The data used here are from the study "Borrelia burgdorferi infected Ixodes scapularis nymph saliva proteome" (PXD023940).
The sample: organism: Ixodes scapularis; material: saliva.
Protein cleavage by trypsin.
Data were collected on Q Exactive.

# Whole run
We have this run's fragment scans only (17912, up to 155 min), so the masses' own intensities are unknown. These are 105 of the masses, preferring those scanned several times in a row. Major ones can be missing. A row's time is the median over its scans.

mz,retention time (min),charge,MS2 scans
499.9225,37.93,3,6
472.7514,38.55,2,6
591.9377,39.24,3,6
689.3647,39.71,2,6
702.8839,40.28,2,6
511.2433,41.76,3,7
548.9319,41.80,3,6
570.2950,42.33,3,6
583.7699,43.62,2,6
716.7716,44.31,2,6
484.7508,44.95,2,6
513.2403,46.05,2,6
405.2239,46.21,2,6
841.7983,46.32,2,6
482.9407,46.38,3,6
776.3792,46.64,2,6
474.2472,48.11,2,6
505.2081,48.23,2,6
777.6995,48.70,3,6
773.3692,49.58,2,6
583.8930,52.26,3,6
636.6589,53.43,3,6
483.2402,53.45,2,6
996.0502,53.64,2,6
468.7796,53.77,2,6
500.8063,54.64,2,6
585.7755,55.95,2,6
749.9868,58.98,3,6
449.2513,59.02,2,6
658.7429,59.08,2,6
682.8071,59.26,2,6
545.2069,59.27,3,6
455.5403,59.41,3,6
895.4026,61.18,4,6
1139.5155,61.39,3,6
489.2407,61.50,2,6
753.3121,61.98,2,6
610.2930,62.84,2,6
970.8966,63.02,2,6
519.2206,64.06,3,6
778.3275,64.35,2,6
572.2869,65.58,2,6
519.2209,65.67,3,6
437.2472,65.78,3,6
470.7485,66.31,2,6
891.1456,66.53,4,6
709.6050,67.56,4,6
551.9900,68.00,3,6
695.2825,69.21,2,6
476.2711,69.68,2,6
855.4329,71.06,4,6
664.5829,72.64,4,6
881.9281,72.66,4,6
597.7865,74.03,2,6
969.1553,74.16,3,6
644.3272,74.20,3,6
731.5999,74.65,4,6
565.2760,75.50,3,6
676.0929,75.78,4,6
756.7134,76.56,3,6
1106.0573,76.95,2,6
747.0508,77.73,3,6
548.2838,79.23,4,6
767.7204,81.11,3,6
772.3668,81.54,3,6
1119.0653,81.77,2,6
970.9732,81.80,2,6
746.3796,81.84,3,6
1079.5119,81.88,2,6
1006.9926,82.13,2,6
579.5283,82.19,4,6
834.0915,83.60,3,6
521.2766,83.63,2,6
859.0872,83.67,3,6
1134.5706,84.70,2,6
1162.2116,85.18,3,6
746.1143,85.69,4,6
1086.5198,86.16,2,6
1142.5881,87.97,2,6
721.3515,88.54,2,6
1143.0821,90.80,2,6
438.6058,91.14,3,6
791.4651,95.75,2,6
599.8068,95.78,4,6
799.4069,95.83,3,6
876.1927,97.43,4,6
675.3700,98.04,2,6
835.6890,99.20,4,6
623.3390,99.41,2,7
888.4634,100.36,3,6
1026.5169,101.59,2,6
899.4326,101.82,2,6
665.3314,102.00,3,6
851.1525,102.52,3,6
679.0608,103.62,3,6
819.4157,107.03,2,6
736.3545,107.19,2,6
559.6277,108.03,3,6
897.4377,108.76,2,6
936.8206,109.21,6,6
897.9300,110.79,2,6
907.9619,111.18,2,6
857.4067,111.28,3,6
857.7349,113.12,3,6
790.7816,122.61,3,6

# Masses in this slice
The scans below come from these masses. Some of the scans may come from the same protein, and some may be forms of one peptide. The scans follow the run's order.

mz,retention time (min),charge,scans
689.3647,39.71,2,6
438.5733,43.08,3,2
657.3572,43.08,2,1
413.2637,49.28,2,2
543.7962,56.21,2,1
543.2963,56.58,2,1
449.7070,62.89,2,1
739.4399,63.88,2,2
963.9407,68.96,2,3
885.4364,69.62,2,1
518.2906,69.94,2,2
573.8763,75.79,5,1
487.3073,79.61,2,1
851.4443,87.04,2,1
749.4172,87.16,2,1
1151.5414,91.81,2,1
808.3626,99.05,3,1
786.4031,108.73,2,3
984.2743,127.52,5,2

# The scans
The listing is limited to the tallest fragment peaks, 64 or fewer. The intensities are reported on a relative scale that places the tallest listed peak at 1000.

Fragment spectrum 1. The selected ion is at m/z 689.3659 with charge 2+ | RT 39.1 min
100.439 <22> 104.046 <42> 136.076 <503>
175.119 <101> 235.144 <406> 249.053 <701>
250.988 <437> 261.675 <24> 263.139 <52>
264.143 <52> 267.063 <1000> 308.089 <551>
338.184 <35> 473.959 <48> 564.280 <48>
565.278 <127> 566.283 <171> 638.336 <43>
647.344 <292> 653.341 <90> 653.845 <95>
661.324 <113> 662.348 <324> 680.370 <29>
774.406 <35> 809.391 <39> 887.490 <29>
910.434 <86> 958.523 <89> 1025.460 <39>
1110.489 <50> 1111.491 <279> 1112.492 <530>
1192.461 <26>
Candidate peptides: unknown

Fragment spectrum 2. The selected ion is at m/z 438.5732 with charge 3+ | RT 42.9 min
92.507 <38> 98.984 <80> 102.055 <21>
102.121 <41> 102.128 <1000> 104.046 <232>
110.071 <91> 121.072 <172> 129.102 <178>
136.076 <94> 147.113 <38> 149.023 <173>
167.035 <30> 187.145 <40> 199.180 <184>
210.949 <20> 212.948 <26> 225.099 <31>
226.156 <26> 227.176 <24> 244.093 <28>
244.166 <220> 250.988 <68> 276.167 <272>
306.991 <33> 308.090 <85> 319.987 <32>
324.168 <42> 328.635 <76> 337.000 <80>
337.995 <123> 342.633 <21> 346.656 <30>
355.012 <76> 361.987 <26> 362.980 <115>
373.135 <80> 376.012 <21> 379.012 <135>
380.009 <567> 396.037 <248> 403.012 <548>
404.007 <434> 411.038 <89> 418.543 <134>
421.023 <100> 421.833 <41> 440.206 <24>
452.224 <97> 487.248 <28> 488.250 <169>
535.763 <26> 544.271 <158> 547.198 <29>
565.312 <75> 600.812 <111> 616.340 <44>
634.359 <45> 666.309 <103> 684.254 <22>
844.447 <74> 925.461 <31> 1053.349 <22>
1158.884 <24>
Candidate peptides:
- LLNEEVKPDTR, strong, 90%
Source protein: Pyruvate kinase (IscW_ISCW020197, B7Q0D5)
Identified fragments: 276.167 [y2]; 199.180 [a2]; 488.250 [y4]; 544.271 [y9^2]; 600.812 [y10^2]; 844.447 [y7]; 616.340 [y5]; 487.248 [y8^2]; 535.763 [y9-NH3^2]; 227.176 [b2]; 102.055 [immonium E]

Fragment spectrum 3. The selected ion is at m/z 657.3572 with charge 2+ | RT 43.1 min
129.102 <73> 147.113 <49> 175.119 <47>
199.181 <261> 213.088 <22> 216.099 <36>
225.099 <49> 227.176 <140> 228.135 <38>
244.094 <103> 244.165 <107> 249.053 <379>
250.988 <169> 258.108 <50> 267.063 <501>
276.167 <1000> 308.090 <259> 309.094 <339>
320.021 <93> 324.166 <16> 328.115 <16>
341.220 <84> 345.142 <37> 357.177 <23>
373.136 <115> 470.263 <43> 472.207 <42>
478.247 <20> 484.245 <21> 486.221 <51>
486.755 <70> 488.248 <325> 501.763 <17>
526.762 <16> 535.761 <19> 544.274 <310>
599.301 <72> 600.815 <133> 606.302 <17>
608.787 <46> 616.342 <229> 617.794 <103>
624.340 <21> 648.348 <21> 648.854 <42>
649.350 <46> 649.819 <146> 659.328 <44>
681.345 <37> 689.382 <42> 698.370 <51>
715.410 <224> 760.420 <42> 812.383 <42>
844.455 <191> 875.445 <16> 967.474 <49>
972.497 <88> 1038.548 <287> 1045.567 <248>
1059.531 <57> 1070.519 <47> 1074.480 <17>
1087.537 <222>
The same neutral mass as scan 2, at another charge and at about the same time. Recurring here: scan 2's b2, y2, y4, y5, y7, y9^2 and y10^2.
Candidate peptides:
- LLNEEVKPDTR, very strong, 99%
Source protein: Pyruvate kinase (IscW_ISCW020197, B7Q0D5)
Identified fragments: 276.167 [y2]; 488.248 [y4]; 544.274 [y9^2]; 1038.548 [b9]; 199.181 [a2]; 616.342 [y5]; 715.410 [y6]; 1087.537 [y9]; 844.455 [y7]; 227.176 [b2]; 600.815 [y10^2]; 373.136 [int(NEE)]; 244.094 [int(NE)]; 341.220 [b3]; 599.301 [b5]; 698.370 [b6]; 486.221 [int(LNEE)]; 175.119 [y1]; 1070.519 [y9-NH3]; 470.263 [b4]; 472.207 [int(NEEV)]; 228.135 [int(LN)]; 681.345 [b6-NH3]; 216.099 [int(NE-CO)]; 357.177 [int(LNE)]; 213.088 [int(PD)]; 648.348 [precursor-H2O^2]; 478.247 [y8-H2O^2]; 535.761 [y9-NH3^2]

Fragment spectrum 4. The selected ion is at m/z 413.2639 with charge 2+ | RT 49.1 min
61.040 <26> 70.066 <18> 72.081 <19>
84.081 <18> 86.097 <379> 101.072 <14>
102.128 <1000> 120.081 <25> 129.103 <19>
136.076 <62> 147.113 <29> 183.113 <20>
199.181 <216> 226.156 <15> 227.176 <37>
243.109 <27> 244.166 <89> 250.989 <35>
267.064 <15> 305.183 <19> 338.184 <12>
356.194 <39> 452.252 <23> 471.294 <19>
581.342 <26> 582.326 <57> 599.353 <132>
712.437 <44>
Candidate peptides:
- LIQNLPK, very strong, 98%
Source protein: Secreted protein, putative (IscW_ISCW011011, B7Q6E2)
Identified fragments: 86.097 [immonium L/I]; 199.181 [a2]; 599.353 [y5]; 244.166 [y2]; 582.326 [y5-NH3]; 712.437 [y6]; 356.194 [int(IQN)]; 227.176 [b2]; 147.113 [y1]; 243.109 [int(QN)]; 452.252 [b4-NH3]; 129.103 [y1-H2O]; 471.294 [y4]; 84.081 [immonium K-NH3]; 70.066 [immonium P]; 226.156 [y2-H2O]; 101.072 [immonium Q]

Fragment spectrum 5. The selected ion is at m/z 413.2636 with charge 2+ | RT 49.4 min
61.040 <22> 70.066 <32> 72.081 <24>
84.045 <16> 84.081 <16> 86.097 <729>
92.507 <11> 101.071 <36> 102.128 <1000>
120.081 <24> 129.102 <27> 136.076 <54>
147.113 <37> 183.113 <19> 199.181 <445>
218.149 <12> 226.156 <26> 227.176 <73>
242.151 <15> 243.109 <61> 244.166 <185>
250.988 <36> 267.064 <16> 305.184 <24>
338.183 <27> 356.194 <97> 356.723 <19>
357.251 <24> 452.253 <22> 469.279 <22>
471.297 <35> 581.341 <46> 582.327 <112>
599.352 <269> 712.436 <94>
Same precursor as scan 4 and at about the same time. Recurring here: that scan's b2, y1, y2, y4, y5 and y6.
Candidate peptides:
- LIQNLPK, strong, 95%
Source protein: Secreted protein, putative (IscW_ISCW011011, B7Q6E2)
Identified fragments: 86.097 [immonium L/I]; 199.181 [a2]; 599.352 [y5]; 244.166 [y2]; 582.327 [y5-NH3]; 356.194 [int(IQN)]; 712.436 [y6]; 227.176 [b2]; 243.109 [int(QN)]; 147.113 [y1]; 101.071 [immonium Q]; 471.297 [y4]; 70.066 [immonium P]; 129.102 [y1-H2O]; 226.156 [y2-H2O]; 357.251 [y3]; 452.253 [b4-NH3]; 469.279 [b4]; 356.723 [y6^2]; 84.081 [immonium K-NH3]; 84.045 [immonium Q-NH3]; 242.151 [int(IQ)]

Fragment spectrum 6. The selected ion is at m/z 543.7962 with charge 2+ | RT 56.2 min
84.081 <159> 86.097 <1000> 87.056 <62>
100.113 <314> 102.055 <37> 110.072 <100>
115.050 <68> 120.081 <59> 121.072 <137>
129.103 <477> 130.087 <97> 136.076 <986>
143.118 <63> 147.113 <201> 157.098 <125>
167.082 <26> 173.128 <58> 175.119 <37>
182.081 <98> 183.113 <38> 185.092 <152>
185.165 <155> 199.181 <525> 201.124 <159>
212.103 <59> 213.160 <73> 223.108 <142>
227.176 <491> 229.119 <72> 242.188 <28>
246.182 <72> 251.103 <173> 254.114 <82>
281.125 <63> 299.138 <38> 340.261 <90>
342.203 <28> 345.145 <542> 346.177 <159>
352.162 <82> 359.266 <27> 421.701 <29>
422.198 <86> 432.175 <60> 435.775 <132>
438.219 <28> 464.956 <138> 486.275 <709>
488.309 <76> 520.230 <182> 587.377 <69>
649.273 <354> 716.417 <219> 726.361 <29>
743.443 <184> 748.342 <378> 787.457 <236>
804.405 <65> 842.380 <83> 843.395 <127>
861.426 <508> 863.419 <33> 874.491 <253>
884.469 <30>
Candidate peptides:
- GGPSAEVELVK at M+1, very strong, 99%
Source protein: Pyruvate kinase (IscW_ISCW020197, B7Q0D5)
Identified fragments: 86.097 [immonium L/I]; 486.275 [y9^2]; 129.103 [y1-H2O]; 874.491 [y8]; 787.457 [y7]; 716.417 [y6]; 147.113 [y1]; 84.081 [immonium K-NH3]; 130.087 [y1-NH3]; 352.162 [b5-H2O]; 488.309 [y4]; 246.182 [y2]; 587.377 [y5]; 115.050 [b2]; 281.125 [b4-H2O]; 87.056 [a2]; 212.103 [b3]; 299.138 [b4]; 102.055 [immonium E]; 342.203 [int(VEL)]; 359.266 [y3]

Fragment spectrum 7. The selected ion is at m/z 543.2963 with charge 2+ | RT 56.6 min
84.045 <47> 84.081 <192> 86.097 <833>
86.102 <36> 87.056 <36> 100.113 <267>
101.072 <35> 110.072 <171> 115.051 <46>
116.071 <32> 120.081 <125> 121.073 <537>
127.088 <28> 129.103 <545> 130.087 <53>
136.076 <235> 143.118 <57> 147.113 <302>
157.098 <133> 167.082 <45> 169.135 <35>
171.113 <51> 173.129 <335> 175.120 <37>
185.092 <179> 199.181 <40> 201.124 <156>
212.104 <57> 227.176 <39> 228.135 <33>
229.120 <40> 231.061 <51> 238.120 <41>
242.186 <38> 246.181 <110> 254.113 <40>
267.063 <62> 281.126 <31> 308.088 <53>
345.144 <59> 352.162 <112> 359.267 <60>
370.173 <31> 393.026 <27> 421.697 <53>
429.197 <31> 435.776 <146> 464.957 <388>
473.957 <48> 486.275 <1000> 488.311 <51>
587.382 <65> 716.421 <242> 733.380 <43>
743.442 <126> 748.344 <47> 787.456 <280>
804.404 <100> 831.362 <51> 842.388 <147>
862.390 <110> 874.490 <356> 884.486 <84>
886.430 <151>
Candidate peptides:
- GGPSAEVELVK, very strong, 99%
Source protein: Pyruvate kinase (IscW_ISCW020197, B7Q0D5)
Identified fragments: 486.275 [y9^2]; 86.097 [immonium L/I]; 129.103 [y1-H2O]; 874.490 [y8]; 147.113 [y1]; 787.456 [y7]; 716.421 [y6]; 84.081 [immonium K-NH3]; 185.092 [int(PS)]; 201.124 [int(EV-CO)]; 157.098 [int(PS-CO)]; 352.162 [b5-H2O]; 246.181 [y2]; 587.382 [y5]; 359.267 [y3]; 212.104 [b3]; 130.087 [y1-NH3]; 488.311 [y4]; 84.045 [immonium E-H2O]; 115.051 [b2]; 167.082 [int(PS-H2O)]; 229.120 [int(EV)]; 87.056 [a2]; 429.197 [int(AEVE)]; 281.126 [b4-H2O]; 370.173 [b5]

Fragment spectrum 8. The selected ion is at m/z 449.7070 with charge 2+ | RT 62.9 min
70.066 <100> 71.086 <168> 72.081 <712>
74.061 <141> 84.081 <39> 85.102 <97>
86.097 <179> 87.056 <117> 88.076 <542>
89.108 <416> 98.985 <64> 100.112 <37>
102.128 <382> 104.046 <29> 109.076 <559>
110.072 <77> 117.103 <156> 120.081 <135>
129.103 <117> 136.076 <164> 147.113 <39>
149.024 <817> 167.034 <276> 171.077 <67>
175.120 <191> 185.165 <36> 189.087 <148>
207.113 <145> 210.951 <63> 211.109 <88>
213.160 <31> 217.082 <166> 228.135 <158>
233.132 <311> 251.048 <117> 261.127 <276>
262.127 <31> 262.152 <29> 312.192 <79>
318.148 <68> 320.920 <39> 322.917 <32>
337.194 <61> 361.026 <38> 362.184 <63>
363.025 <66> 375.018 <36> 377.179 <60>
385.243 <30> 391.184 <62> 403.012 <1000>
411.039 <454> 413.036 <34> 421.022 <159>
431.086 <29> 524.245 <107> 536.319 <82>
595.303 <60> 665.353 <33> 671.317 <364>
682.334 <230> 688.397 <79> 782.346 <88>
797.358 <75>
Candidate peptides:
- TDSFWSR, strong, 90%
Source protein: Vitellogenin domain-containing protein (IscW_ISCW004526, B7PH02)
Identified fragments: 682.334 [y5]; 175.120 [y1]; 217.082 [b2]; 189.087 [a2]; 74.061 [a1]; 120.081 [immonium F]; 797.358 [y6]; 595.303 [y4]; 262.152 [y2]

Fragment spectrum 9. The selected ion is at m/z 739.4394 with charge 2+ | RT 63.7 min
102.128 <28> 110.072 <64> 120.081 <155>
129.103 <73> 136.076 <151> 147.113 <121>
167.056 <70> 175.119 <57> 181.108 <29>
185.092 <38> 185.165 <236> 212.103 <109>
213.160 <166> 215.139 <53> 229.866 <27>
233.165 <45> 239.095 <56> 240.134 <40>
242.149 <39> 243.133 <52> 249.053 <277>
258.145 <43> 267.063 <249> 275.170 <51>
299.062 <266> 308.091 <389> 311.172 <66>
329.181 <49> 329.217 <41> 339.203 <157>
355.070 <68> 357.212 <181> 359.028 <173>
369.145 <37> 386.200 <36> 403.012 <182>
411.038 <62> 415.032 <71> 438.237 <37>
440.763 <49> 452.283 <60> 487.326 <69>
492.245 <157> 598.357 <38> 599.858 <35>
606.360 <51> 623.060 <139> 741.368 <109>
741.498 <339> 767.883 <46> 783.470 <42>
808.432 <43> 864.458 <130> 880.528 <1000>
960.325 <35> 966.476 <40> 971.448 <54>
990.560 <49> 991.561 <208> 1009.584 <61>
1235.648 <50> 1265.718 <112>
Candidate peptides:
- IVGSIQPPAQVIQK, very strong, 99%
Source protein: Putative mucin-2 (A0A4D5RPE5)
Identified fragments: 880.528 [y8]; 185.165 [a2]; 991.561 [b10]; 357.212 [b4]; 213.160 [b2]; 339.203 [b4-H2O]; 147.113 [y1]; 1265.718 [y12]; 129.103 [y1-H2O]; 487.326 [y4]; 311.172 [int(SIQ-H2O)]; 452.283 [b5-H2O]; 606.360 [int(PPAQVI)]; 275.170 [y2]; 440.763 [y8^2]; 329.181 [int(SIQ)]; 258.145 [y2-NH3]; 783.470 [y7]; 329.217 [a4]; 598.357 [b6]; 386.200 [int(GSIQ)]

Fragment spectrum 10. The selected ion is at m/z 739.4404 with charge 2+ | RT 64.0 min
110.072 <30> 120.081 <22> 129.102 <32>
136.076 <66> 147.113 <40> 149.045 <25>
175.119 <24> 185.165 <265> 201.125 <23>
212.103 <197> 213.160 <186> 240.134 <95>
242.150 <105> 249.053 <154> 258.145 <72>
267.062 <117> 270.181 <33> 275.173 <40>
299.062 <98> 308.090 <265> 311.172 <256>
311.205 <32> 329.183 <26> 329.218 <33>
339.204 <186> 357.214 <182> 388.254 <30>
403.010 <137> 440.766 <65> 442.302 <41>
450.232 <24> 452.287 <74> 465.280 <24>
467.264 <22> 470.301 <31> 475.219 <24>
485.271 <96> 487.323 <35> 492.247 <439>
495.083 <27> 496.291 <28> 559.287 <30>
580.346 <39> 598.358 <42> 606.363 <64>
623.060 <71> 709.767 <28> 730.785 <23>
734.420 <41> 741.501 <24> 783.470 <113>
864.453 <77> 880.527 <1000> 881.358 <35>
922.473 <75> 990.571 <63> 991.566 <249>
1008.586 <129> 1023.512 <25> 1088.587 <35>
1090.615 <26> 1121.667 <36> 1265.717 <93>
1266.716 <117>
The same precursor as scan 9 and at about the same time. Recurring here: scan 9's b10, y1, y2, y4, y7, y8, y8^2 and y12.
Candidate peptides:
- IVGSIQPPAQVIQK, very strong, 99%
Source protein: Putative mucin-2 (A0A4D5RPE5)
Identified fragments: 880.527 [y8]; 185.165 [a2]; 311.172 [int(SIQ-H2O)]; 991.566 [b10]; 339.204 [b4-H2O]; 213.160 [b2]; 357.214 [b4]; 1008.586 [y9]; 1266.716 [y12 isotope]; 783.470 [y7]; 242.150 [int(IQ)]; 1265.717 [y12]; 452.287 [b5-H2O]; 258.145 [y2-NH3]; 440.766 [y8^2]; 606.363 [int(PPAQVI)]; 598.358 [b6]; 442.302 [a5]; 275.173 [y2]; 147.113 [y1]; 580.346 [b6-H2O]; 1121.667 [y10]; 487.323 [y4]; 329.218 [a4]; 270.181 [b3]; 129.102 [y1-H2O]; 470.301 [b5]; 388.254 [y3]; 496.291 [y9-NH3^2]; 329.183 [int(SIQ)]; 1090.615 [b11]; 201.125 [int(SI)]

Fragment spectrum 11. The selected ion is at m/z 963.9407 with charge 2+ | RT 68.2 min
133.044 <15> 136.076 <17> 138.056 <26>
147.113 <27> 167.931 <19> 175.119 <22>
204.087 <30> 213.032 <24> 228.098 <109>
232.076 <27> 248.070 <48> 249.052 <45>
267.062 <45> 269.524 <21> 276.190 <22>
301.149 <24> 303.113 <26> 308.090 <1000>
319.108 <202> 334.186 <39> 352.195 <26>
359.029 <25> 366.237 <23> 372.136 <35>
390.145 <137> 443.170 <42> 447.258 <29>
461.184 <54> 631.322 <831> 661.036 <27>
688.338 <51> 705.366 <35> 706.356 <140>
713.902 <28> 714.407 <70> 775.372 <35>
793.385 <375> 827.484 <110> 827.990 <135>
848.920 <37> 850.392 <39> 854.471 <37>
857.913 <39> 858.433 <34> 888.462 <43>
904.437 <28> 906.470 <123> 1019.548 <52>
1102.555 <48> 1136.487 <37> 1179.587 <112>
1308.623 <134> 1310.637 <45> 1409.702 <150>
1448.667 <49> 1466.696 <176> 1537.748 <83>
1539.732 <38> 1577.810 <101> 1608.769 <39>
Candidate peptides: unassigned

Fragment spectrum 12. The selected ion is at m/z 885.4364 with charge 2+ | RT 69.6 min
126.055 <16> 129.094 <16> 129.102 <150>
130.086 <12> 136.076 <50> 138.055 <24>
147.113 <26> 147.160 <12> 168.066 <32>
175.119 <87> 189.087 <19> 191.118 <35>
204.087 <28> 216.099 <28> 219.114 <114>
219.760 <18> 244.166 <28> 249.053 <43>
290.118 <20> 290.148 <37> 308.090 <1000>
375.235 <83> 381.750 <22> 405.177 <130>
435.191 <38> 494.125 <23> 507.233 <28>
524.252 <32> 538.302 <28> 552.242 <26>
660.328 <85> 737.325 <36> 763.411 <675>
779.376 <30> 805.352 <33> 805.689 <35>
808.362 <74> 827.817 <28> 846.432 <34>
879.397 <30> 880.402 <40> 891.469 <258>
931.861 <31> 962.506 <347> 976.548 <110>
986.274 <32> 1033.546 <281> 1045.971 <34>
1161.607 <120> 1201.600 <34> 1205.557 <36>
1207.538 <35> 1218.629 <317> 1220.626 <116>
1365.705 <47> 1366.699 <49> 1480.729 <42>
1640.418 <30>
Candidate peptides:
- FAADFGQAAQPQYTVR, very strong, 99%
Source protein: Putative mucin-2 (A0A4D5RPE5)
Identified fragments: 763.411 [y6]; 962.506 [y8]; 1218.629 [y11]; 1033.546 [y9]; 891.469 [y7]; 405.177 [b4]; 1161.607 [y10]; 219.114 [b2]; 175.119 [y1]; 375.235 [y3]; 808.362 [b8]; 136.076 [immonium Y]; 1366.699 [y12 isotope]; 1365.705 [y12]; 1480.729 [y13]; 290.148 [b3]; 737.325 [b7]; 191.118 [a2]; 1201.600 [y11-NH3]; 524.252 [a5]; 879.397 [b9]; 538.302 [y4]; 552.242 [b5]

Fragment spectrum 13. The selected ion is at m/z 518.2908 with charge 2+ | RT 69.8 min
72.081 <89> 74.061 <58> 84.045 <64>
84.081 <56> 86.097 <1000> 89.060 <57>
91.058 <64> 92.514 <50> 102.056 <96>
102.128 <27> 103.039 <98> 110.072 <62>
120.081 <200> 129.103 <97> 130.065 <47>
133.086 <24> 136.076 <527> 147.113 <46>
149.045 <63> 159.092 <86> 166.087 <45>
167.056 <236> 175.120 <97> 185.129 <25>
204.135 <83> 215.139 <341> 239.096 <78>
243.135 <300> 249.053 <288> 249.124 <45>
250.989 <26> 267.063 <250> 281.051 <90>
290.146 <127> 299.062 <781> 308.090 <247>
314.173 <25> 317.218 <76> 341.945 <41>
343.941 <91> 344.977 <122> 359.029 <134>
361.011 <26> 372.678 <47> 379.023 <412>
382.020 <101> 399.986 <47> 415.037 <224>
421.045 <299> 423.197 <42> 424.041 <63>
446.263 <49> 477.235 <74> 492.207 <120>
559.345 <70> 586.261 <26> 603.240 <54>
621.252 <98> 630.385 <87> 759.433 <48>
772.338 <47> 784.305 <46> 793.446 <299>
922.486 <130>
Candidate peptides:
- IEYALEIGK, very strong, 99%
Source protein: Pyruvate kinase (IscW_ISCW020197, B7Q0D5)
Identified fragments: 86.097 [immonium L/I]; 136.076 [immonium Y]; 215.139 [a2]; 243.135 [b2]; 793.446 [y7]; 922.486 [y8]; 129.103 [y1-H2O]; 102.056 [immonium E]; 630.385 [y6]; 204.135 [y2]; 317.218 [y3]; 477.235 [b4]; 559.345 [y5]; 84.045 [immonium E-H2O]; 84.081 [immonium K-NH3]; 446.263 [y4]; 147.113 [y1]; 314.173 [int(ALE)]

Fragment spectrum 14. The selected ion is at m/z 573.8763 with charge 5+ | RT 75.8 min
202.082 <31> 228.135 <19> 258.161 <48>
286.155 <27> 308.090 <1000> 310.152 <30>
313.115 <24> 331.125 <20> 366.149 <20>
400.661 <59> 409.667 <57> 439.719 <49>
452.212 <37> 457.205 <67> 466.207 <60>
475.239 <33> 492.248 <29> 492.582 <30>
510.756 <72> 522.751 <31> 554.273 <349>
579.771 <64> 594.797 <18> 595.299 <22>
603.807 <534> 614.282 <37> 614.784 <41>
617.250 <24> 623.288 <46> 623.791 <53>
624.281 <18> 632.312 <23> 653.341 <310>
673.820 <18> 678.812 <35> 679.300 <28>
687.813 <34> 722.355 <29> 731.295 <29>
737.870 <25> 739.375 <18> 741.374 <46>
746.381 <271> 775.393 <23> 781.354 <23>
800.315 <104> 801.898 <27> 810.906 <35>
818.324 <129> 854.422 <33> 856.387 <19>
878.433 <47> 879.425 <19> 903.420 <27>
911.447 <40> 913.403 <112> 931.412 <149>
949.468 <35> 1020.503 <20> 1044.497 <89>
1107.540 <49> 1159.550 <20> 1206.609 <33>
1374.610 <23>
Candidate peptides: unknown

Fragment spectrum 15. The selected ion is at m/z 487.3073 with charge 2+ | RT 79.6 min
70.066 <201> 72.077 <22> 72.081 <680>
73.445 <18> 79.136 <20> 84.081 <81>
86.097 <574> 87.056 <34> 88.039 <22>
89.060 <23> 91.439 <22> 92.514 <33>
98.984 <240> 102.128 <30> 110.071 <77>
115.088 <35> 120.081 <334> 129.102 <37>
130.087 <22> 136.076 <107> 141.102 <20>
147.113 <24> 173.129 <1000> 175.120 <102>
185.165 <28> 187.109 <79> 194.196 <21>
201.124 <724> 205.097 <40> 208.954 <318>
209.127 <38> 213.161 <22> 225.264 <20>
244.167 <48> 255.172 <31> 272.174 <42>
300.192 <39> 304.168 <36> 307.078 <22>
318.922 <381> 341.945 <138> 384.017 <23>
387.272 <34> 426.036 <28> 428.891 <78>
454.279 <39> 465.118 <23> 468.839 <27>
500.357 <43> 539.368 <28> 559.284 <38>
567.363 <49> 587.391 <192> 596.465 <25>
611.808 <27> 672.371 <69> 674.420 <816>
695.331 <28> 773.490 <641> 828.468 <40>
Candidate peptides:
- SLVSSLVIR, very strong, 99%
Source protein: Vitellogenin domain-containing protein (IscW_ISCW004526, B7PH02)
Identified fragments: 173.129 [a2]; 674.420 [y6]; 201.124 [b2]; 72.081 [immonium V]; 773.490 [y7]; 86.097 [immonium L/I]; 587.391 [y5]; 175.120 [y1]; 187.109 [int(VS)]; 500.357 [y4]; 300.192 [b3]; 387.272 [y3]; 185.165 [int(LV-CO)]; 213.161 [int(LV)]

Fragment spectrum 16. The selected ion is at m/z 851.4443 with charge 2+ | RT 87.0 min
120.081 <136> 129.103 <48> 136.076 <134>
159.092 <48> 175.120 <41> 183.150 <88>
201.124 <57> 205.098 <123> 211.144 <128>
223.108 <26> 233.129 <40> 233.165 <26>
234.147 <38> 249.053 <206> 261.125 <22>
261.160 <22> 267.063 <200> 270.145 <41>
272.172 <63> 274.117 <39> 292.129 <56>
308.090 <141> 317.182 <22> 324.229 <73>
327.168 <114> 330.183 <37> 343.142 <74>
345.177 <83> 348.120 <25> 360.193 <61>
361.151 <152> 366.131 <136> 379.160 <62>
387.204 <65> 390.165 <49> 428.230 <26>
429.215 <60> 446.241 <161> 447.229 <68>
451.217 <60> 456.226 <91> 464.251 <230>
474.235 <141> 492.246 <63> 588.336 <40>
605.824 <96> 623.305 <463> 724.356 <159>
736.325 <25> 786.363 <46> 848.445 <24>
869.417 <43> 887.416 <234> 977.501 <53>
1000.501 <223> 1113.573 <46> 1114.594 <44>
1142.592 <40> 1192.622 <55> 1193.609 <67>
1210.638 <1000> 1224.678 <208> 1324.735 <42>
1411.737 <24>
Candidate peptides:
- FGSSLPIIYTPYESK, very strong, 99%
Source protein: Vitellogenin domain-containing protein (IscW_ISCW004526, B7PH02)
Identified fragments: 1210.638 [y10]; 623.305 [y5]; 887.416 [y7]; 464.251 [a5]; 1000.501 [y8]; 724.356 [y6]; 361.151 [b4-H2O]; 474.235 [b5-H2O]; 120.081 [immonium F]; 136.076 [immonium Y]; 211.144 [int(LP)]; 205.098 [b2]; 605.824 [y10^2]; 183.150 [int(LP-CO)]; 345.177 [y3-H2O]; 324.229 [int(LPI)]; 1193.609 [y10-NH3]; 492.246 [b5]; 379.160 [b4]; 201.124 [int(SL)]; 292.129 [b3]; 1192.622 [y10-H2O]; 390.165 [int(PYE)]; 129.103 [y1-H2O]; 588.336 [int(PIIYT)]; 233.129 [int(PY-CO)]; 274.117 [b3-H2O]; 234.147 [y2]; 261.125 [int(PY)]

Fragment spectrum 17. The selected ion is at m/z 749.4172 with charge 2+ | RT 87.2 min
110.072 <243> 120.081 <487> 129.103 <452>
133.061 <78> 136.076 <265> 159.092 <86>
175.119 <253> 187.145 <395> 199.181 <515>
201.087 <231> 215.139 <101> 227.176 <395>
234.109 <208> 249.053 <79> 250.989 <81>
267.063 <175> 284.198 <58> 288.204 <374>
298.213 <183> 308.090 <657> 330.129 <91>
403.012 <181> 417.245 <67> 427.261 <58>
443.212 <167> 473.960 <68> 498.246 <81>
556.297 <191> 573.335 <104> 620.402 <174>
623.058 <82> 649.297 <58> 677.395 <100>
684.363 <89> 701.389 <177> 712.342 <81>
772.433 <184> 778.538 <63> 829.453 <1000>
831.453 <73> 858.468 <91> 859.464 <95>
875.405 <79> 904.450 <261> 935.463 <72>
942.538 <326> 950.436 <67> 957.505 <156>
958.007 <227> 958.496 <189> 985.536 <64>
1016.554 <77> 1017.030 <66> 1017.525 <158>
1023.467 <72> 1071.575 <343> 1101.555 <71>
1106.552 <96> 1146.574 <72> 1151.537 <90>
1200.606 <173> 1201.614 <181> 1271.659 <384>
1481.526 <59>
Candidate peptides:
- ILAEELGAQLGDIR, very strong, 99%
Source protein: phosphoglucomutase (alpha-D-glucose-1,6-bisphosphate-dependent) (IscW_ISCW012586, B7QBZ2)
Identified fragments: 829.453 [y8]; 199.181 [a2]; 227.176 [b2]; 1271.659 [y12]; 288.204 [y2]; 1071.575 [y10]; 942.538 [y9]; 175.119 [y1]; 556.297 [b5]; 772.433 [y7]; 298.213 [b3]; 701.389 [y6]; 443.212 [int(LAEE)]; 573.335 [y5]; 330.129 [int(AEE)]; 684.363 [y6-NH3]

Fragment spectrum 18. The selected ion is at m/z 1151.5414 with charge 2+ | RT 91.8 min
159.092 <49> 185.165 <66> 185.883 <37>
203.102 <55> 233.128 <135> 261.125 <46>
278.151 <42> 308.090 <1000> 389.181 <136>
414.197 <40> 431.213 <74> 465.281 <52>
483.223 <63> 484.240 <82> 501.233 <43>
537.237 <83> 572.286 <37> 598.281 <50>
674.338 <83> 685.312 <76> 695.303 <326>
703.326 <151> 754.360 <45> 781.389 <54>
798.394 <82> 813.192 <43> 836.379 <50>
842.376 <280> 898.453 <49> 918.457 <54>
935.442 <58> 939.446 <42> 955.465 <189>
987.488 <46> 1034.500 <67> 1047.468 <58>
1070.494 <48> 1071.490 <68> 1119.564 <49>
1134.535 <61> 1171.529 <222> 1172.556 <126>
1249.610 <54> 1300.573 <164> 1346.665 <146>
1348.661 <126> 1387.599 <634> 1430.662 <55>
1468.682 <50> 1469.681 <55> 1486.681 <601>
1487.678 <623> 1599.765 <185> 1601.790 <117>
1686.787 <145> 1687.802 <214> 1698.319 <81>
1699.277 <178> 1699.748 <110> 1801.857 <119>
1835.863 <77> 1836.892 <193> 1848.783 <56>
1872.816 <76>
Candidate peptides:
- TTLDANSIVSETDIFGTC(cam)ETK, very strong, 99%
Source protein: Vitellogenin domain-containing protein (IscW_ISCW004526, B7PH02)
Identified fragments: 1387.599 [y12]; 1487.678 [y13 isotope]; 1486.681 [y13]; 695.303 [y6]; 842.376 [y7]; 1171.529 [y10]; 1687.802 [y15 isotope]; 955.465 [y8]; 1599.765 [y14]; 1300.573 [y11]; 703.326 [b7]; 1686.787 [y15]; 537.237 [y4]; 484.240 [b5-H2O]; 798.394 [b8-H2O]; 685.312 [b7-H2O]; 431.213 [b4]; 203.102 [b2]; 1469.681 [y13-H2O isotope]; 598.281 [b6-H2O]; 1468.682 [y13-H2O]; 898.453 [b9-NH3]; 1070.494 [y9]; 414.197 [int(LDAN)]

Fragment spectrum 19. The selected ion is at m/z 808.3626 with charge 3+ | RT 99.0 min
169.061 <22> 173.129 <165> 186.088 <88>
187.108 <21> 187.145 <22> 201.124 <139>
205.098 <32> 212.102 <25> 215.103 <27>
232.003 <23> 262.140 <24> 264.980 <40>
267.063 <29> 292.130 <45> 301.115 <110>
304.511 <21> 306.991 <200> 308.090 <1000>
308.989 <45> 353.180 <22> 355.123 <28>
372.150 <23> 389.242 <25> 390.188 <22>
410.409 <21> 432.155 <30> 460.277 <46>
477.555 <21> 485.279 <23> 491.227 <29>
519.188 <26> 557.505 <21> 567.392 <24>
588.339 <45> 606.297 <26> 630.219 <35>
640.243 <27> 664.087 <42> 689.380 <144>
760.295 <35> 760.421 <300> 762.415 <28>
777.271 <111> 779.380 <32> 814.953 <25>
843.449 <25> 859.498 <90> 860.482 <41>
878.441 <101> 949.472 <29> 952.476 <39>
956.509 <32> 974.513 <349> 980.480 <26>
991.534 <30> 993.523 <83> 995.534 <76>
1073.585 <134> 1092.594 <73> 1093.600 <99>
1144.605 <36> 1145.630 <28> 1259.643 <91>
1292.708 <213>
Candidate peptides:
- NADMSEEMQQDAVDVATQALEK, very strong, 99%
Source protein: Dynein light chain (A0A4D5S201)
Identified fragments: 974.513 [y9]; 760.421 [y7]; 689.380 [y6]; 1073.585 [y10]; 777.271 [b7]; 301.115 [b3]; 1259.643 [y12]; 859.498 [y8]; 186.088 [b2]; 460.277 [y4]; 588.339 [y5]; 630.219 [b6-H2O]; 956.509 [y9-H2O]; 432.155 [b4]; 519.188 [b5]; 389.242 [y3]; 372.150 [int(QQD)]; 169.061 [b2-NH3]

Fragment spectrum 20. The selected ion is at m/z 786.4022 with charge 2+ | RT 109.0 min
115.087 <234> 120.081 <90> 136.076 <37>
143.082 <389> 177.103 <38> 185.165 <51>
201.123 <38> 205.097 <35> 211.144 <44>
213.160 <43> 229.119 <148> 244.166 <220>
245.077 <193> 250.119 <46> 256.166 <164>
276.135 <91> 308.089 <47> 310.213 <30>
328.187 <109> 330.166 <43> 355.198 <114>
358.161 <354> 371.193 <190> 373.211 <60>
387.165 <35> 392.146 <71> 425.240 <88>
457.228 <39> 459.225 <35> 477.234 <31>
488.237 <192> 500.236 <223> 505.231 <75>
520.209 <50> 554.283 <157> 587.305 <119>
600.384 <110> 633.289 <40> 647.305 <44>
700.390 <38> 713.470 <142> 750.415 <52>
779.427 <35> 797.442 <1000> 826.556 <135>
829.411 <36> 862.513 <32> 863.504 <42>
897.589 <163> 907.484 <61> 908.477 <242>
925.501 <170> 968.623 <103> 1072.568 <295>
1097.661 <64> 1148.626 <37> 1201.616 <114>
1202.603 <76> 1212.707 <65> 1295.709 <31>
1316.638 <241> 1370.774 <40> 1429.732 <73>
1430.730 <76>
Candidate peptides: no confident match

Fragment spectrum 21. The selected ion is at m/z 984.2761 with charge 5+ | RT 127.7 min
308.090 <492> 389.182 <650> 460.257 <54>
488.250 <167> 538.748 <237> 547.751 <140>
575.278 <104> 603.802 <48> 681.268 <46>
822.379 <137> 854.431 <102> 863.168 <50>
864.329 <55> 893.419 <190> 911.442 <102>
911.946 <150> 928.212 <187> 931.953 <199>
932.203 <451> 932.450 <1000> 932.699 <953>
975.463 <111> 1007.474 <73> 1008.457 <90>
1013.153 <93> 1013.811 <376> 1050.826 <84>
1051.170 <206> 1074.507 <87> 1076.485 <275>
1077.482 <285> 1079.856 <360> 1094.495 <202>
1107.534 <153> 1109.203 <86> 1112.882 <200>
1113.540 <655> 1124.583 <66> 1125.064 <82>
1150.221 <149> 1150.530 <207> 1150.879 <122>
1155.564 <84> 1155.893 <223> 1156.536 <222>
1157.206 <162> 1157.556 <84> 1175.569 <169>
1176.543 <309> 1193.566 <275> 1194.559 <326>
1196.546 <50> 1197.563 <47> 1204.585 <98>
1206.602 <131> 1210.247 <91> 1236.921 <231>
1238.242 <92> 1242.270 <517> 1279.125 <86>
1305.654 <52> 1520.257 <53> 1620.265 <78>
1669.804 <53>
Candidate peptides: no reliable match

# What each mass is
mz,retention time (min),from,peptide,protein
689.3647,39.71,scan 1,unknown,-
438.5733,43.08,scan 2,LLNEEVKPDTR,Pyruvate kinase (B7Q0D5)
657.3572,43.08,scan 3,LLNEEVKPDTR,Pyruvate kinase (B7Q0D5)
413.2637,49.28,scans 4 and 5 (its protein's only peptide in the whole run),LIQNLPK,"Secreted protein, putative (B7Q6E2) (rests on one peptide)"
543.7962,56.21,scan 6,GGPSAEVELVK at M+1,Pyruvate kinase (B7Q0D5)
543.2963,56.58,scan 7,GGPSAEVELVK,Pyruvate kinase (B7Q0D5)
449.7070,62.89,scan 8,TDSFWSR,Vitellogenin domain-containing protein (B7PH02)
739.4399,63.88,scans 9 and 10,IVGSIQPPAQVIQK,Putative mucin-2 (A0A4D5RPE5)
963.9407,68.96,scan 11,unknown,-
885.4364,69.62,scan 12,FAADFGQAAQPQYTVR,Putative mucin-2 (A0A4D5RPE5)
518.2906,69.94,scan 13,IEYALEIGK,Pyruvate kinase (B7Q0D5)
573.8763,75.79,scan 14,unknown,-
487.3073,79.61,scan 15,SLVSSLVIR,Vitellogenin domain-containing protein (B7PH02)
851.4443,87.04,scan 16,FGSSLPIIYTPYESK,Vitellogenin domain-containing protein (B7PH02)
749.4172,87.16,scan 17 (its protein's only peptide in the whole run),ILAEELGAQLGDIR,"phosphoglucomutase (alpha-D-glucose-1,6-bisphosphate-dependent) (B7QBZ2) (rests on one peptide)"
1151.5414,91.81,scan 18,TTLDANSIVSETDIFGTC(cam)ETK,Vitellogenin domain-containing protein (B7PH02)
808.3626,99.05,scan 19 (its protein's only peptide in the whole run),NADMSEEMQQDAVDVATQALEK,Dynein light chain (A0A4D5S201) (rests on one peptide)
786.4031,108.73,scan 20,unknown,-
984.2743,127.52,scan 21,unknown,-

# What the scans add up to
- Scans 2, 3, 6, 7 and 13: 3 peptides of Pyruvate kinase (IscW_ISCW020197, B7Q0D5). These scans cover residues 90-100, 120-130 and 484-492 of its 538 residues.
- Scans 8, 15, 16 and 18: 4 peptides of Vitellogenin domain-containing protein (IscW_ISCW004526, B7PH02). These scans cover residues 48-68, 90-104, 495-503 and 593-599 of its 788 residues.
- Scans 9, 10 and 12: 2 peptides of Putative mucin-2 (A0A4D5RPE5). These scans cover residues 82-97 and 241-254 of its 753 residues.